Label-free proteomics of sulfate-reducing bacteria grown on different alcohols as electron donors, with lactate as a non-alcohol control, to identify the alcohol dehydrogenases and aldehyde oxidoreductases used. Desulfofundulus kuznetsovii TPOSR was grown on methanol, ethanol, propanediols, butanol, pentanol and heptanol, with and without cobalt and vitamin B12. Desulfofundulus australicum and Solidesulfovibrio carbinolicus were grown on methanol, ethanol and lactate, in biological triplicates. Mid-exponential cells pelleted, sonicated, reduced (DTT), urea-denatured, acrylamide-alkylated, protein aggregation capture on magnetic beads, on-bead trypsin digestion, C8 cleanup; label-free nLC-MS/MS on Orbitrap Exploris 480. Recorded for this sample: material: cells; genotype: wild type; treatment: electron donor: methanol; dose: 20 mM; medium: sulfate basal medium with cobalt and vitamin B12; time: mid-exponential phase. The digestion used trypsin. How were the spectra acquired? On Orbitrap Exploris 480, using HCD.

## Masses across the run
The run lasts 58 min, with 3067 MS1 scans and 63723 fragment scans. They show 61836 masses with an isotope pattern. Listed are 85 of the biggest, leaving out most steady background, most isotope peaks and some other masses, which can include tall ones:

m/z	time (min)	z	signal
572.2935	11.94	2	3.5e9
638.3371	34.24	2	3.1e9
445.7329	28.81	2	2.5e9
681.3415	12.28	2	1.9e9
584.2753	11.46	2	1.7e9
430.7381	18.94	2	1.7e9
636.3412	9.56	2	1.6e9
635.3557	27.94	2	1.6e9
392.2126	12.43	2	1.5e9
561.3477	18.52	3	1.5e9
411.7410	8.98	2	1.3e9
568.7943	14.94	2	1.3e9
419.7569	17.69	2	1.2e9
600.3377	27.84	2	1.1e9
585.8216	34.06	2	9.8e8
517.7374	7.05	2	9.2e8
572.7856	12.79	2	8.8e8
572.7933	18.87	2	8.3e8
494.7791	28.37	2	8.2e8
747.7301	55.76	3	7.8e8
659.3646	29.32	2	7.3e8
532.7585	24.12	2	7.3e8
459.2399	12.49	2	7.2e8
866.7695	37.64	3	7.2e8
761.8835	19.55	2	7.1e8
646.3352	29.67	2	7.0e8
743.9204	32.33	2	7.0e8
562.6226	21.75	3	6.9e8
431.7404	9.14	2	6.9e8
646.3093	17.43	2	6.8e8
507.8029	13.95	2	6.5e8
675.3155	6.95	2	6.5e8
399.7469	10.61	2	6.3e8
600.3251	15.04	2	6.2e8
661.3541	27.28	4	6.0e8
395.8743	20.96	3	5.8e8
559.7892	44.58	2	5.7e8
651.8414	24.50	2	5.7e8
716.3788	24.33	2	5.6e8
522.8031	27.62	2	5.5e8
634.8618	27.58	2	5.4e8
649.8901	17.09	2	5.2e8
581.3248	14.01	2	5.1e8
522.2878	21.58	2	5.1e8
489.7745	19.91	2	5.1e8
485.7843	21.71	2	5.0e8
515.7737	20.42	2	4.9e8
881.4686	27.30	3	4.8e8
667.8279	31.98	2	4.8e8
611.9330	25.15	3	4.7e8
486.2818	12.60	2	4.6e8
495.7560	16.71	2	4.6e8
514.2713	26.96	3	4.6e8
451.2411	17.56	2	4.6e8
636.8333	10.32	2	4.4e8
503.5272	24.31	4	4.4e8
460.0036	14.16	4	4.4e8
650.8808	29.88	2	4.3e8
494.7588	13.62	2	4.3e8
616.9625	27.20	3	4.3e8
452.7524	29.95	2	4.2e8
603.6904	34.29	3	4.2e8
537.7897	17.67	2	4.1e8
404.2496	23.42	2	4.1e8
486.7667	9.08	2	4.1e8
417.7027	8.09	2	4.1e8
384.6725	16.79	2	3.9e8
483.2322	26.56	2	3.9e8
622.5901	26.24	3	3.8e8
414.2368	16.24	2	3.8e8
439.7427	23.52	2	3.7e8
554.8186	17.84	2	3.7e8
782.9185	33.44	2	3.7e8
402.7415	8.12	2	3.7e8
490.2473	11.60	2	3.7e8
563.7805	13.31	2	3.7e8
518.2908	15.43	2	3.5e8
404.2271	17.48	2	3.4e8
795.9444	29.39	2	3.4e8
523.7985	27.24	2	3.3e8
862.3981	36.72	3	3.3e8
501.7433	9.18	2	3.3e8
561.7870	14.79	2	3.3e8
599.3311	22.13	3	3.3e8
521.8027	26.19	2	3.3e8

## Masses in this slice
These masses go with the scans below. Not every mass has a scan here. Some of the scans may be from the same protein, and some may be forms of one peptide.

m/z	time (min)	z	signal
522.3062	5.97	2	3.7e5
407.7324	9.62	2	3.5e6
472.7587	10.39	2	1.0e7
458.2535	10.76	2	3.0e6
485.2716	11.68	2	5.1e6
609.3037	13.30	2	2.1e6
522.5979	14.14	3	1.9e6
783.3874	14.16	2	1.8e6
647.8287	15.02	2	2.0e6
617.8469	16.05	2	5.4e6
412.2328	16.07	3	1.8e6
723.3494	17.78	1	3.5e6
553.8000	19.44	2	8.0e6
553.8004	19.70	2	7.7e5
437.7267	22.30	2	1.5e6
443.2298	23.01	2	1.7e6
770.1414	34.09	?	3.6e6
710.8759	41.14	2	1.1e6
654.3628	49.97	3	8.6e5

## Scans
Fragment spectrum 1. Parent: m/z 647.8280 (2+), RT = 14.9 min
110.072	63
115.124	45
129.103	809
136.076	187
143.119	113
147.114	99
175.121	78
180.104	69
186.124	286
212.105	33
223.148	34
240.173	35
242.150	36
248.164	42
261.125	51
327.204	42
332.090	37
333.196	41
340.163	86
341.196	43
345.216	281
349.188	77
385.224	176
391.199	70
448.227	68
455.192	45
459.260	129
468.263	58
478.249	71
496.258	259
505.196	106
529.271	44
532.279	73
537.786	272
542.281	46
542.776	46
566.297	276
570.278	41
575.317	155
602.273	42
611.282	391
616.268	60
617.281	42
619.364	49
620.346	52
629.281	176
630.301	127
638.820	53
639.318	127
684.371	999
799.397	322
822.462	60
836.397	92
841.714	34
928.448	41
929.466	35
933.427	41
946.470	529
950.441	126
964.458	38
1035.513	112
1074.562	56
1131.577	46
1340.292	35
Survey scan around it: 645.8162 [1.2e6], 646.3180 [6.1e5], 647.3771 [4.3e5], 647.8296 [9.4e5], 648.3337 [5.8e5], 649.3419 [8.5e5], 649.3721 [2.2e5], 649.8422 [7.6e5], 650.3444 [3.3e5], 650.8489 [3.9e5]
Proposed sequence: FGKYDPQNPTK
Conf.: confident
Protein: Dissimilatory sulfite reductase beta subunit (SAMN02745219_00873, A0A1M6DA33, Desulfofundulus thermosubterraneus)
Ions assigned: 129.103 y1-H2O, 136.076 Imm-Y, 147.114 y1, 186.124 internal-GK, 212.105 internal-NP, 248.164 y2, 327.204 y3-H2O, 333.196 b3, 340.163 internal-PQN, 345.216 y3, 349.188 internal-GKY, 391.199 y7-H2O++, 455.192 internal-DPQN, 459.260 y4, 468.263 a4, 478.249 b4-H2O, 496.258 b4, 611.282 b5, 638.820 p-H2O++, 639.318 p-NH3++, 684.371 y6, 799.397 y7, 836.397 b7, 950.441 b8

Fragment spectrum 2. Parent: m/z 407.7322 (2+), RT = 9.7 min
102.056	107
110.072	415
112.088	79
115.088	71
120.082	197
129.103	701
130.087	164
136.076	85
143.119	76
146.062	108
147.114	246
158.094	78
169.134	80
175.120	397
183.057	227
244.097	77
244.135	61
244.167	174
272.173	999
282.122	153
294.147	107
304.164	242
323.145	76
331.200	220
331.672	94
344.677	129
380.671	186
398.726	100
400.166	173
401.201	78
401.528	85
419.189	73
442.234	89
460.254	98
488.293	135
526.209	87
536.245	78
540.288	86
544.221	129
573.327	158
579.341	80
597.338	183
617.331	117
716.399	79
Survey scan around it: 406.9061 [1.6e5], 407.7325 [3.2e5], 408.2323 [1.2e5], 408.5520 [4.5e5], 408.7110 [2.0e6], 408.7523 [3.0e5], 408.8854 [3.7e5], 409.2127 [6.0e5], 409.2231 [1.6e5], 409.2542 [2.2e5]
Proposed sequence: none found

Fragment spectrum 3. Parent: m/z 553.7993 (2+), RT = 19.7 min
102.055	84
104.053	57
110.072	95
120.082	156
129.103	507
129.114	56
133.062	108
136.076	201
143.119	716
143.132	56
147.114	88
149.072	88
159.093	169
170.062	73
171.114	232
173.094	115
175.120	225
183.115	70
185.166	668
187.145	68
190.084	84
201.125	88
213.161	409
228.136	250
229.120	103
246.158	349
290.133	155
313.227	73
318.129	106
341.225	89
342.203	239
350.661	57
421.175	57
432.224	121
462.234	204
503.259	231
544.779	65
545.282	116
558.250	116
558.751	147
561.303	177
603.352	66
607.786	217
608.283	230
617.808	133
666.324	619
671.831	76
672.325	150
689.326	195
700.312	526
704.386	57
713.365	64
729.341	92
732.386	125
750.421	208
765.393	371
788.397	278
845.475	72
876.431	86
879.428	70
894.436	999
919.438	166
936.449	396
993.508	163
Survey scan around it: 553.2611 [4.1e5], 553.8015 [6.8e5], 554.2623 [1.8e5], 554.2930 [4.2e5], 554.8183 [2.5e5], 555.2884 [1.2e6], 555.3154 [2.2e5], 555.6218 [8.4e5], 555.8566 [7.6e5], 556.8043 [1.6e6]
Proposed sequence: IVEVYAADAR
Conf.: confident
Protein: a variant or close relative of Dissimilatory sulfite reductase beta subunit (SAMN02745219_00873, A0A1M6DA33, Desulfofundulus thermosubterraneus)
Ions assigned: 102.055 Imm-E, 129.114 Imm-R, 136.076 Imm-Y, 175.120 y1, 185.166 a2, 213.161 b2, 246.158 y2, 342.203 b3, 421.175 internal-YAAD, 432.224 y4, 503.259 y5, 545.282 p-NH3++, 666.324 y6, 765.393 y7, 876.431 y8-H2O, 894.436 y8, 993.508 y9

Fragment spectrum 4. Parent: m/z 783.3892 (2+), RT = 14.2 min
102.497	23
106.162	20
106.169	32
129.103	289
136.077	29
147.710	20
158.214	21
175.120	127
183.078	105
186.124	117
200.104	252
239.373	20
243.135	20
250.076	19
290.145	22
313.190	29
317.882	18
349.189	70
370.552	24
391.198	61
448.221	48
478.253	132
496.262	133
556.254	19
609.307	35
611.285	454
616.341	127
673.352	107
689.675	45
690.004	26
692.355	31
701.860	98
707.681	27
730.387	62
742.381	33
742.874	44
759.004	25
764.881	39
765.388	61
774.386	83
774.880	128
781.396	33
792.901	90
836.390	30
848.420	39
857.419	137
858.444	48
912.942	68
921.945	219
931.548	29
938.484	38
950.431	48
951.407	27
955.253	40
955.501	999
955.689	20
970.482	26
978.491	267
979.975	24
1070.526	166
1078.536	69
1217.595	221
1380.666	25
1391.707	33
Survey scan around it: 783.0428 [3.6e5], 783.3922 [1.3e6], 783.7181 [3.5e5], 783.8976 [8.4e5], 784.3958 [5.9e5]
Relative to scan 1, the neutral mass is about 271.12 Da heavier. Shared peaks include that scan's b4, b5, b7 and b8. Shifted by that mass: scan 1's y3 to 616.341 (y5 here), y4 to 730.387 (y6 here), y6 to 955.501 (y8 here), y7 to 1070.526 (y9 here).
Proposed sequence: FGKYDPQNPTKDR
Conf.: fairly confident
Protein: Dissimilatory sulfite reductase beta subunit (SAMN02745219_00873, A0A1M6DA33, Desulfofundulus thermosubterraneus)
Ions assigned: 136.077 Imm-Y, 175.120 y1, 186.124 internal-GK, 290.145 y2, 349.189 internal-GKY, 478.253 y8++, 496.262 b4, 611.285 b5, 616.341 y5, 730.387 y6, 774.386 p-H2O++, 774.880 p-NH3++, 836.390 b7, 858.444 y7, 938.484 y8-NH3, 950.431 b8, 955.501 y8, 1070.526 y9

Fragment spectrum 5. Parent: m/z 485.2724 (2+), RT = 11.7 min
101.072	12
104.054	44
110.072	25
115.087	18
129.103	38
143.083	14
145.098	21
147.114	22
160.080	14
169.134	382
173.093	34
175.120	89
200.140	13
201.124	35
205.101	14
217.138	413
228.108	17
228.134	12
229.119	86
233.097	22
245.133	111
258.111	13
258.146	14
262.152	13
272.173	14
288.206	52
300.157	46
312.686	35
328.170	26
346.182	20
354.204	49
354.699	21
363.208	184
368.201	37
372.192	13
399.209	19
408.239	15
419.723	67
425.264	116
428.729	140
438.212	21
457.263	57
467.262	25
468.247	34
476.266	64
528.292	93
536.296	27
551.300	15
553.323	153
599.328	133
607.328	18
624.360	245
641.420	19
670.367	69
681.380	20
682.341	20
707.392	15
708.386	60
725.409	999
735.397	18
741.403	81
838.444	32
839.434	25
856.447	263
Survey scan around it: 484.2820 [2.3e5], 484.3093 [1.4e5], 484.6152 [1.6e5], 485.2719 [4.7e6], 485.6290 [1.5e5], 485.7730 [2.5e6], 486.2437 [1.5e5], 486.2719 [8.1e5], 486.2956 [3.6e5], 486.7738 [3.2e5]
Proposed sequence: LMTAQHIR
Conf.: confident
Protein: Dissimilatory sulfite reductase beta subunit (SAMN02745219_00873, A0A1M6DA33, Desulfofundulus thermosubterraneus)
Ions assigned: 101.072 Imm-Q, 104.054 Imm-M, 110.072 Imm-H, 145.098 internal-TA-CO, 173.093 internal-TA, 175.120 y1, 205.101 internal-MT-CO, 217.138 a2, 233.097 internal-MT, 245.133 b2, 288.206 y2, 312.686 y5++, 328.170 b3-H2O, 346.182 b3, 354.204 y6-H2O++, 354.699 y6-NH3++, 363.208 y6++, 399.209 b4-H2O, 408.239 y3-NH3, 419.723 y7-H2O++, 425.264 y3, 428.729 y7++, 438.212 internal-TAQH, 476.266 p-H2O++, 536.296 y4-NH3, 553.323 y4, 607.328 y5-NH3, 624.360 y5, 682.341 b6, 707.392 y6-H2O, 708.386 y6-NH3, 725.409 y6, 838.444 y7-H2O, 856.447 y7

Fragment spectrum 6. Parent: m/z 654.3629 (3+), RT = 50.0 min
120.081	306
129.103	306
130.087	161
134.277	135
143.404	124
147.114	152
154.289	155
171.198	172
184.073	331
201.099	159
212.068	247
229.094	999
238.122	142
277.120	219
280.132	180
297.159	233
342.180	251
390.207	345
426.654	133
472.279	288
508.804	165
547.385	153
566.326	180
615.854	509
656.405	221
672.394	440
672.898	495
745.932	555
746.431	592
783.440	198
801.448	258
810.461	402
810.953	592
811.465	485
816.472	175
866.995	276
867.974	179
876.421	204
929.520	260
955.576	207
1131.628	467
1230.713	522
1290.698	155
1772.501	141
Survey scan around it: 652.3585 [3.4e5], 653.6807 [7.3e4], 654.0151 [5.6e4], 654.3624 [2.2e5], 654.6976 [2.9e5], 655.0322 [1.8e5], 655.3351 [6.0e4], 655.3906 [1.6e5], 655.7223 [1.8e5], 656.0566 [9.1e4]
Proposed sequence: NNIEFIVDSLEKVEALK
Conf.: confident
Protein: Dissimilatory sulfite reductase beta subunit (SAMN02745219_00873, A0A1M6DA33, Desulfofundulus thermosubterraneus)
Ions assigned: 120.081 Imm-F, 129.103 y1-H2O, 130.087 y1-NH3, 147.114 y1, 201.099 a2, 212.068 b2-NH3, 229.094 b2, 277.120 internal-EF, 342.180 b3, 390.207 internal-IEF, 508.804 y9++, 566.326 y10++, 615.854 y11++, 672.394 y12++, 672.898 y12++ isotope, 745.932 y13++, 746.431 y13++ isotope, 801.448 y14-H2O++, 810.461 y14++, 816.472 y7, 866.995 y15++, 1131.628 y10, 1230.713 y11

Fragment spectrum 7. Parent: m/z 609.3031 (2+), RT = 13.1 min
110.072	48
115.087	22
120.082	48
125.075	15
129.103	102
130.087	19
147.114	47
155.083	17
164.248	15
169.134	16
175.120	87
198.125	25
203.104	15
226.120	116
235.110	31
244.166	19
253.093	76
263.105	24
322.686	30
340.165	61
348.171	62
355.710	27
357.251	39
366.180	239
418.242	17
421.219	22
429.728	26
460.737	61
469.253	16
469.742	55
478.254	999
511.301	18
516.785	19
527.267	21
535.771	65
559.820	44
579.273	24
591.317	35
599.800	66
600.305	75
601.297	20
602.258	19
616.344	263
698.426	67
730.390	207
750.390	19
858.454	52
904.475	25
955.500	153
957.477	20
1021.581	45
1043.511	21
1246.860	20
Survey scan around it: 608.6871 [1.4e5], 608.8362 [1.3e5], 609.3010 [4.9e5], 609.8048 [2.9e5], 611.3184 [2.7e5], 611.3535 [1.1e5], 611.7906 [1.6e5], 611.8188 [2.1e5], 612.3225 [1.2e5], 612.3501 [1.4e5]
Proposed sequence: FDPQNPTKDR
Conf.: confident
Protein: a variant or close relative of Dissimilatory sulfite reductase beta subunit (SAMN02745219_00873, A0A1M6DA33, Desulfofundulus thermosubterraneus)
Ions assigned: 120.082 Imm-F, 175.120 y1, 198.125 internal-PQ-CO, 226.120 internal-PQ, 235.110 a2, 263.105 b2, 340.165 internal-PQN, 418.242 y3, 421.219 y7-NH3++, 429.728 y7++, 469.253 y8-H2O++, 469.742 y8-NH3++, 478.254 y8++, 535.771 y9++, 600.305 p-H2O++, 602.258 b5, 616.344 y5, 730.390 y6, 858.454 y7, 955.500 y8

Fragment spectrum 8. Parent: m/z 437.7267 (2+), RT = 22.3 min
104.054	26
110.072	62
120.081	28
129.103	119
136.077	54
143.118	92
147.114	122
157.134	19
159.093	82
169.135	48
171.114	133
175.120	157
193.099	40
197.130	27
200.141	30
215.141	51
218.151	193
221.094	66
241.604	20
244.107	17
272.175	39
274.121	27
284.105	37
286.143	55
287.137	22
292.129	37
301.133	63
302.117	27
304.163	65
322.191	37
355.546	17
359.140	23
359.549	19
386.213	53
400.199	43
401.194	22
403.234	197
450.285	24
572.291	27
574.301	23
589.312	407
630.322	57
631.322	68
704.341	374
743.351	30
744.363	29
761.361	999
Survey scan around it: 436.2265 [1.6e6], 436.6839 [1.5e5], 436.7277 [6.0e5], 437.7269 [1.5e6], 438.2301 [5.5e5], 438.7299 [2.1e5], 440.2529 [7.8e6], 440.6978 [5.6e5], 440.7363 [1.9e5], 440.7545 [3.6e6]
Proposed sequence: LGDWVER
Conf.: confident
Protein: a variant or close relative of Dissimilatory sulfite reductase beta subunit (SAMN02745219_00873, A0A1M6DA33, Desulfofundulus thermosubterraneus)
Ions assigned: 143.118 a2, 159.093 Imm-W, 171.114 b2, 175.120 y1, 274.121 internal-DW-CO, 286.143 b3, 287.137 y2-NH3, 302.117 internal-DW, 304.163 y2, 359.140 internal-GDW, 403.234 y3, 572.291 y4-NH3, 589.312 y4, 704.341 y5, 743.351 y6-H2O, 761.361 y6

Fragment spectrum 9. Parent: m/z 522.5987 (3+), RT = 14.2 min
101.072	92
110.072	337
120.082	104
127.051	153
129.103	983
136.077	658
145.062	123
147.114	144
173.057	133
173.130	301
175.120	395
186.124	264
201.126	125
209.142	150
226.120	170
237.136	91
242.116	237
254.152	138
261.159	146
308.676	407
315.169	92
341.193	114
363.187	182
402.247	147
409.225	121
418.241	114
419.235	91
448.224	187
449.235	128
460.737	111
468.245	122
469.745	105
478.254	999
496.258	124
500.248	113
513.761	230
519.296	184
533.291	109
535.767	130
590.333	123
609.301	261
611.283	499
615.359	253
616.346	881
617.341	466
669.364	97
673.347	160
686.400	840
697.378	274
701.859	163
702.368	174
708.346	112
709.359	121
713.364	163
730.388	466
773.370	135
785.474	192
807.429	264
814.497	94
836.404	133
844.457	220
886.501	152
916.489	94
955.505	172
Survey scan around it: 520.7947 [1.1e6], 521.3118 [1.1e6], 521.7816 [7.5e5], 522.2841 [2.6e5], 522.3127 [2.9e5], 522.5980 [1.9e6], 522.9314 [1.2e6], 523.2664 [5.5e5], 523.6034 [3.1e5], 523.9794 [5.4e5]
Same neutral mass as scan 4, in a different charge state and at about the same time. The peaks in common include scan 4's b4, b5, b7, y1, y5, y6, y8 and y8++.
Proposed sequence: FGKYDPQNPTKDR
Conf.: confident
Protein: Dissimilatory sulfite reductase beta subunit (SAMN02745219_00873, A0A1M6DA33, Desulfofundulus thermosubterraneus)
Ions assigned: 101.072 Imm-Q, 120.082 Imm-F, 136.077 Imm-Y, 175.120 y1, 308.676 y5++, 418.241 y3, 469.745 y8-NH3++, 478.254 y8++, 496.258 b4, 519.296 y4, 535.767 y9++, 611.283 b5, 616.346 y5, 708.346 b6, 713.364 y6-NH3, 730.388 y6, 836.404 b7, 955.505 y8

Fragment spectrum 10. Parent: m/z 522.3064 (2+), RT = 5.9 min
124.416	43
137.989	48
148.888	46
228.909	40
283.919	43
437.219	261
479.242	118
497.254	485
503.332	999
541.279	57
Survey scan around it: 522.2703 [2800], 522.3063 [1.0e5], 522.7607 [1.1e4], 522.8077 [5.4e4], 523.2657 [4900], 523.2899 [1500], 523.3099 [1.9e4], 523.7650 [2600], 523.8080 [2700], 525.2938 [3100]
Proposed sequence: TPEGRRSLK
Conf.: tentative
Protein: a variant or close relative of Dissimilatory sulfite reductase beta subunit (SAMN02745219_00873, A0A1M6DA33, Desulfofundulus thermosubterraneus), if the peptide is right
Ions assigned: 503.332 y4, 541.279 b5

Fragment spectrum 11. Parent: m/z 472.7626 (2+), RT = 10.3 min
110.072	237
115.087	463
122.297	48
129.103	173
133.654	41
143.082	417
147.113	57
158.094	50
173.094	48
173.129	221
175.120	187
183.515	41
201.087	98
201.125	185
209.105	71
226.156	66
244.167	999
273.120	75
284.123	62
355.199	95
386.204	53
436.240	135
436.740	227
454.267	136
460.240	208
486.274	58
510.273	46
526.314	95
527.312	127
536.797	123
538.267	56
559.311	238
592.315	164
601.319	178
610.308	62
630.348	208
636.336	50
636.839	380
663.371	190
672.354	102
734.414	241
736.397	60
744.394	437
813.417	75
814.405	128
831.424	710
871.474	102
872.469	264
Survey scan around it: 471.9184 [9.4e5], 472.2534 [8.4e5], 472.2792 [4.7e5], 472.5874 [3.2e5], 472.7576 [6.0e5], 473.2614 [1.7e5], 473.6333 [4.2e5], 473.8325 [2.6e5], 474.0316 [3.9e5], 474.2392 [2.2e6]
Proposed sequence: ISNAVSEPK
Conf.: fairly confident
Protein: Dissimilatory sulfite reductase beta subunit (SAMN02745219_00873, A0A1M6DA33, Desulfofundulus thermosubterraneus)
Ions assigned: 129.103 y1-H2O, 147.113 y1, 173.129 a2, 201.125 b2, 226.156 y2-H2O, 244.167 y2, 273.120 internal-SNA, 355.199 y3-H2O, 386.204 b4, 460.240 y4, 559.311 y5, 630.348 y6, 744.394 y7, 813.417 y8-H2O, 814.405 y8-NH3, 831.424 y8

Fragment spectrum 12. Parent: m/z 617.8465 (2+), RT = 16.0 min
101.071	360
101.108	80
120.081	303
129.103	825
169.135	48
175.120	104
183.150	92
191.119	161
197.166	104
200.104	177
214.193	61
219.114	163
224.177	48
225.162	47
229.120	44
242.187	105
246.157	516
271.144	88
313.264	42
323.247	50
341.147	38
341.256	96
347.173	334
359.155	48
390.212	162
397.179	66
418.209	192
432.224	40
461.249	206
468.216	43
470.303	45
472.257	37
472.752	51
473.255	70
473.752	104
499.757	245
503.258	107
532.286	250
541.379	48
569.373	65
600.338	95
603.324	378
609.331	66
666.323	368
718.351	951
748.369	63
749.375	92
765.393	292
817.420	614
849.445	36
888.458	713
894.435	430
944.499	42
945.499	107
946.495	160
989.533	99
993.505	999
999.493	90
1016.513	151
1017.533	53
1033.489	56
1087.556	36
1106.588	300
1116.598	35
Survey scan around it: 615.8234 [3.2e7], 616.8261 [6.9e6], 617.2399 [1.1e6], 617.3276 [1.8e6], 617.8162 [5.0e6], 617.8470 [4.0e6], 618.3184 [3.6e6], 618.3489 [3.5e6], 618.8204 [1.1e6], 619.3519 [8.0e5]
Compared with scan 3, this peptide measures about 128.09 Da heavier. Recurring here: that scan's y1, y2, y4, y5, y6, y7, y8 and y9. Shifted by that mass: that scan's b2 to 341.256 (b3 here), b3 to 470.303 (b4 here).
Proposed sequence: KIVEVYAADAR
Conf.: confident
Protein: a variant or close relative of Dissimilatory sulfite reductase beta subunit (SAMN02745219_00873, A0A1M6DA33, Desulfofundulus thermosubterraneus)
Ions assigned: 101.108 a1, 175.120 y1, 214.193 a2, 224.177 b2-H2O, 225.162 b2-NH3, 242.187 b2, 246.157 y2, 313.264 a3, 323.247 b3-H2O, 341.256 b3, 432.224 y4, 470.303 b4, 503.258 y5, 569.373 b5, 609.331 p-NH3++, 666.323 y6, 748.369 y7-NH3, 765.393 y7, 894.435 y8, 989.533 b9, 993.505 y9, 1106.588 y10

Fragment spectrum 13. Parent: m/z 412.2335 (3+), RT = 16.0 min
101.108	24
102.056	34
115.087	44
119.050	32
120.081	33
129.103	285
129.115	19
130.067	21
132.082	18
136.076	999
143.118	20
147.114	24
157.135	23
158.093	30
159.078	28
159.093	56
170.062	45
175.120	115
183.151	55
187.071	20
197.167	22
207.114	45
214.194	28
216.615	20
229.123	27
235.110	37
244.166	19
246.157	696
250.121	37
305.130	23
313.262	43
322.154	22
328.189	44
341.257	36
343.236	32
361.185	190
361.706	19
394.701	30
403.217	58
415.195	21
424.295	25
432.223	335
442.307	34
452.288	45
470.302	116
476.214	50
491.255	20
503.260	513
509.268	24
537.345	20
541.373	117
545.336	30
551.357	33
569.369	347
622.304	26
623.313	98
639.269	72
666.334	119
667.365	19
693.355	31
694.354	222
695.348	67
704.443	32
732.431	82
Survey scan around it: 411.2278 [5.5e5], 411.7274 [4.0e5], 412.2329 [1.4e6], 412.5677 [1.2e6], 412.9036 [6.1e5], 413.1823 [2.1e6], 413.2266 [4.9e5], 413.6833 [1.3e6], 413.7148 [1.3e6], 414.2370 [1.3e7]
The same neutral mass as scan 12, at another charge and at about the same time. Recurring here: that scan's b3, b4, b5, y1, y2, y4 and y5.
Proposed sequence: KIVEVYAADAR
Conf.: confident
Protein: a variant or close relative of Dissimilatory sulfite reductase beta subunit (SAMN02745219_00873, A0A1M6DA33, Desulfofundulus thermosubterraneus)
Ions assigned: 101.108 a1, 102.056 Imm-E, 129.115 Imm-R, 136.076 Imm-Y, 158.093 y1-NH3, 159.078 internal-AD-CO, 175.120 y1, 187.071 internal-AD, 207.114 internal-YA-CO, 214.194 a2, 216.615 y4++, 235.110 internal-YA, 246.157 y2, 313.262 a3, 328.189 internal-VEV, 341.257 b3, 361.185 y3, 415.195 y4-NH3, 432.223 y4, 442.307 a4, 452.288 b4-H2O, 470.302 b4, 491.255 internal-VEVY, 503.260 y5, 541.373 a5, 551.357 b5-H2O, 569.369 b5, 704.443 a6, 732.431 b6

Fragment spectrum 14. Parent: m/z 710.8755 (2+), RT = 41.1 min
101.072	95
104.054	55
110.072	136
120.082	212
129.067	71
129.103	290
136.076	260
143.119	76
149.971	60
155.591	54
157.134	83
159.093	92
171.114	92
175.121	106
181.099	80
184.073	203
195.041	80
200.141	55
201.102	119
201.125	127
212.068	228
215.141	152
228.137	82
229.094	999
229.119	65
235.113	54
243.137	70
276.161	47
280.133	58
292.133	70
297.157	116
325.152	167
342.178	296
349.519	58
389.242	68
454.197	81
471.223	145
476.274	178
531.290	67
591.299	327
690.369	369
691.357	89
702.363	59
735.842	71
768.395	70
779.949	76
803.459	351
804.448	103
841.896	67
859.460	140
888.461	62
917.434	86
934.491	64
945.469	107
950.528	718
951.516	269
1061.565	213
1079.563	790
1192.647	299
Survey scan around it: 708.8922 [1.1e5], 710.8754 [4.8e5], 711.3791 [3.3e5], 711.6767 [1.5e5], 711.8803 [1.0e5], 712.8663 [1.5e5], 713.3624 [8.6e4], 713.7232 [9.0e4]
Compared with scan 6, the neutral mass is about 540.33 Da lighter. The peaks in common include that scan's b2 and b3. Moved by the same mass: scan 6's y10 to 591.299 (y5 here), y11 to 690.369 (y6 here).
Proposed sequence: NNIEFIVDSLEK
Conf.: confident
Protein: Dissimilatory sulfite reductase beta subunit (SAMN02745219_00873, A0A1M6DA33, Desulfofundulus thermosubterraneus)
Ions assigned: 120.082 Imm-F, 129.103 y1-H2O, 200.141 internal-NI-CO, 201.102 a2, 201.125 internal-SL, 212.068 b2-NH3, 215.141 internal-IE-CO, 228.137 internal-NI, 229.094 b2, 243.137 internal-IE, 276.161 y2, 325.152 b3-NH3, 342.178 b3, 389.242 y3, 454.197 b4-NH3, 471.223 b4, 476.274 y4, 531.290 y9-H2O++, 591.299 y5, 690.369 y6, 702.363 p-NH3++, 803.459 y7, 945.469 b8, 950.528 y8, 1061.565 y9-H2O, 1079.563 y9, 1192.647 y10

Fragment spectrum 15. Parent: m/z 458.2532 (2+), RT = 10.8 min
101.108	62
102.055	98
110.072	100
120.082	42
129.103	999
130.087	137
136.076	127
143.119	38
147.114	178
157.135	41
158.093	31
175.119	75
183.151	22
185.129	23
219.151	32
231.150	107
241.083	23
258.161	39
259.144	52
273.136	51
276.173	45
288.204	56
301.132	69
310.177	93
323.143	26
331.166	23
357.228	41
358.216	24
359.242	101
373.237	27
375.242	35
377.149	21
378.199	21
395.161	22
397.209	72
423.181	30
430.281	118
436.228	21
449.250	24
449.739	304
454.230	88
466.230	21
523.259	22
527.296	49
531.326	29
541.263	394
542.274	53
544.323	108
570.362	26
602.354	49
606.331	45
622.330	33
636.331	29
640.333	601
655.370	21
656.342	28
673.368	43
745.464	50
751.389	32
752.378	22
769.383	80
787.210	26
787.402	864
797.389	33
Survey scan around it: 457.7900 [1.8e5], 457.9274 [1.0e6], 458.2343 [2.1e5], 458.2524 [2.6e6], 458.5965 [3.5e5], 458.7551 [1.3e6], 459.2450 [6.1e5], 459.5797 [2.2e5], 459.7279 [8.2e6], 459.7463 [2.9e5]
Proposed sequence: KFVSGSYK
Conf.: confident
Protein: Dissimilatory sulfite reductase beta subunit (SAMN02745219_00873, A0A1M6DA33, Desulfofundulus thermosubterraneus)
Ions assigned: 101.108 a1, 120.082 Imm-F, 129.103 y1-H2O, 130.087 y1-NH3, 136.076 Imm-Y, 147.114 y1, 258.161 b2-H2O, 259.144 b2-NH3, 276.173 b2, 310.177 y2, 331.166 internal-VSGS, 357.228 b3-H2O, 358.216 b3-NH3, 375.242 b3, 395.161 internal-SGSY, 397.209 y3, 436.228 y4-H2O, 449.250 p-H2O++, 449.739 p-NH3++, 454.230 y4, 523.259 y5-H2O, 541.263 y5, 606.331 b6, 622.330 y6-H2O, 640.333 y6, 751.389 b7-H2O, 769.383 b7, 787.402 y7
Apparently also in the isolation window: KKALEEENAALR/3 at m/z 457.93, with 175.119 y1, 288.204 y2, 359.242 y3, 430.281 y4, 544.323 y5, 570.362 b5, 673.368 y6

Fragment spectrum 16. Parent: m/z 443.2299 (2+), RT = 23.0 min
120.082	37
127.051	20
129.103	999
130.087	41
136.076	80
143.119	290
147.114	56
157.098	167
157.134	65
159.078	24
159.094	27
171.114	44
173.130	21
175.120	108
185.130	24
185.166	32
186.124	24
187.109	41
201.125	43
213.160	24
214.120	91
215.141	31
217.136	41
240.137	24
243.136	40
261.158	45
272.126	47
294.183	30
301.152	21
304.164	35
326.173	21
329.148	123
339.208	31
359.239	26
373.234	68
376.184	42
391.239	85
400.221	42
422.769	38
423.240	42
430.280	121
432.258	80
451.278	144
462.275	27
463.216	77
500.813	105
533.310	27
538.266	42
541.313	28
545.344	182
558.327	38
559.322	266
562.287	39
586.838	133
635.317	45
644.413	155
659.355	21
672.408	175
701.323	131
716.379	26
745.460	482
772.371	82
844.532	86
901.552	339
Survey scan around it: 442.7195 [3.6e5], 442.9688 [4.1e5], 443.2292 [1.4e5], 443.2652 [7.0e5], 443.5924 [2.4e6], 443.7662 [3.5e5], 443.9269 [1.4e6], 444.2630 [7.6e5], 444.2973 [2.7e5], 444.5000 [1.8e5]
Proposed sequence: LAYDTFR
Conf.: fairly confident
Protein: Dissimilatory sulfite reductase beta subunit (SAMN02745219_00873, A0A1M6DA33, Desulfofundulus thermosubterraneus)
Ions assigned: 120.082 Imm-F, 136.076 Imm-Y, 157.134 a2, 175.120 y1, 185.130 b2, 423.240 y3, 463.216 b4, 538.266 y4, 701.323 y5, 772.371 y6
Apparently also in the isolation window: GVGDVGVTVLKER/3 at m/z 443.59, with 157.098 b2, 214.120 b3, 304.164 y2, 329.148 b4, 432.258 y3, 545.344 y4, 644.413 y5, 745.460 y6, 844.532 y7, 901.552 y8

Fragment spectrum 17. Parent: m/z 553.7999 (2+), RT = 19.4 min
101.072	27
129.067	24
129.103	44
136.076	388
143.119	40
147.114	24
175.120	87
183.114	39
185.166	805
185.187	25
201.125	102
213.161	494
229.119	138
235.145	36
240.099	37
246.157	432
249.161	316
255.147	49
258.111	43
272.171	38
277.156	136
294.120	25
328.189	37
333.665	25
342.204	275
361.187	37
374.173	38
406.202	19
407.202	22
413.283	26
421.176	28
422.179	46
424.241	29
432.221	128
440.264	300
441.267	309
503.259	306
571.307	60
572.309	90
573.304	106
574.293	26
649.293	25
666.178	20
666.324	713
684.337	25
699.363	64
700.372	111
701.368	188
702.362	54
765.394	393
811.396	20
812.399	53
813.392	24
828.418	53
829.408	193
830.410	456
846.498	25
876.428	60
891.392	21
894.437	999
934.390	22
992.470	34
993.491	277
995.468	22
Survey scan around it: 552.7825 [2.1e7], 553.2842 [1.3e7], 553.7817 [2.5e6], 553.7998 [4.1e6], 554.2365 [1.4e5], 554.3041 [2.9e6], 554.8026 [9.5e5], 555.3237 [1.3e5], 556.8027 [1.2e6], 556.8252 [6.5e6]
Same precursor as scan 3 and at about the same time. The peaks in common include scan 3's b3, y1, y2, y4, y5, y6, y7 and y8.
Proposed sequence: IVEVYAADAR
Conf.: confident
Protein: a variant or close relative of Dissimilatory sulfite reductase beta subunit (SAMN02745219_00873, A0A1M6DA33, Desulfofundulus thermosubterraneus)
Ions assigned: 136.076 Imm-Y, 175.120 y1, 185.166 a2, 201.125 internal-VE-CO, 213.161 b2, 229.119 internal-VE, 246.157 y2, 258.111 internal-AAD, 328.189 internal-VEV, 333.665 y6++, 342.204 b3, 361.187 y3, 421.176 internal-YAAD, 432.221 y4, 503.259 y5, 649.293 y6-NH3, 666.324 y6, 765.394 y7, 876.428 y8-H2O, 894.437 y8
Apparently also in the isolation window: LYEQMPAPR/2 at m/z 552.78, with 272.171 y2, 277.156 b2, 406.202 b3, 440.264 y4, 571.307 y5, 699.363 y6

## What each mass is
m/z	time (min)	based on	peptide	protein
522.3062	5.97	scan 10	TPEGRRSLK (uncertain)	a variant or close relative of Dissimilatory sulfite reductase beta subunit (A0A1M6DA33), if the peptide is right
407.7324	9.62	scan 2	unknown	-
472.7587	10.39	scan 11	ISNAVSEPK	Dissimilatory sulfite reductase beta subunit (A0A1M6DA33)
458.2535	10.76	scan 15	KFVSGSYK	Dissimilatory sulfite reductase beta subunit (A0A1M6DA33)
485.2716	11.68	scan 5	LMTAQHIR	Dissimilatory sulfite reductase beta subunit (A0A1M6DA33)
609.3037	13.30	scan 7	FDPQNPTKDR	a variant or close relative of Dissimilatory sulfite reductase beta subunit (A0A1M6DA33)
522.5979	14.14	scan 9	FGKYDPQNPTKDR	Dissimilatory sulfite reductase beta subunit (A0A1M6DA33)
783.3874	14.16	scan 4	FGKYDPQNPTKDR	Dissimilatory sulfite reductase beta subunit (A0A1M6DA33)
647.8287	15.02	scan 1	FGKYDPQNPTK	Dissimilatory sulfite reductase beta subunit (A0A1M6DA33)
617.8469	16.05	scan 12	KIVEVYAADAR	a variant or close relative of Dissimilatory sulfite reductase beta subunit (A0A1M6DA33)
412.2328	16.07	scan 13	KIVEVYAADAR	a variant or close relative of Dissimilatory sulfite reductase beta subunit (A0A1M6DA33)
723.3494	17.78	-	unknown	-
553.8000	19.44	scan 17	IVEVYAADAR	a variant or close relative of Dissimilatory sulfite reductase beta subunit (A0A1M6DA33)
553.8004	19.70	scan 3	IVEVYAADAR	a variant or close relative of Dissimilatory sulfite reductase beta subunit (A0A1M6DA33)
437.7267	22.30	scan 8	LGDWVER	a variant or close relative of Dissimilatory sulfite reductase beta subunit (A0A1M6DA33)
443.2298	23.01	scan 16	LAYDTFR	Dissimilatory sulfite reductase beta subunit (A0A1M6DA33)
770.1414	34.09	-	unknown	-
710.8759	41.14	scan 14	NNIEFIVDSLEK	Dissimilatory sulfite reductase beta subunit (A0A1M6DA33)
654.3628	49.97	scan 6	NNIEFIVDSLEKVEALK	Dissimilatory sulfite reductase beta subunit (A0A1M6DA33)

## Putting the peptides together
- Scans 1, 3, 4, 5, 6, 7, 8, 9, 11, 12, 13, 14, 15, 16 and 17: 12 peptides of Dissimilatory sulfite reductase beta subunit (SAMN02745219_00873, A0A1M6DA33, Desulfofundulus thermosubterraneus) or of its close relatives. Scan 10 may belong here too.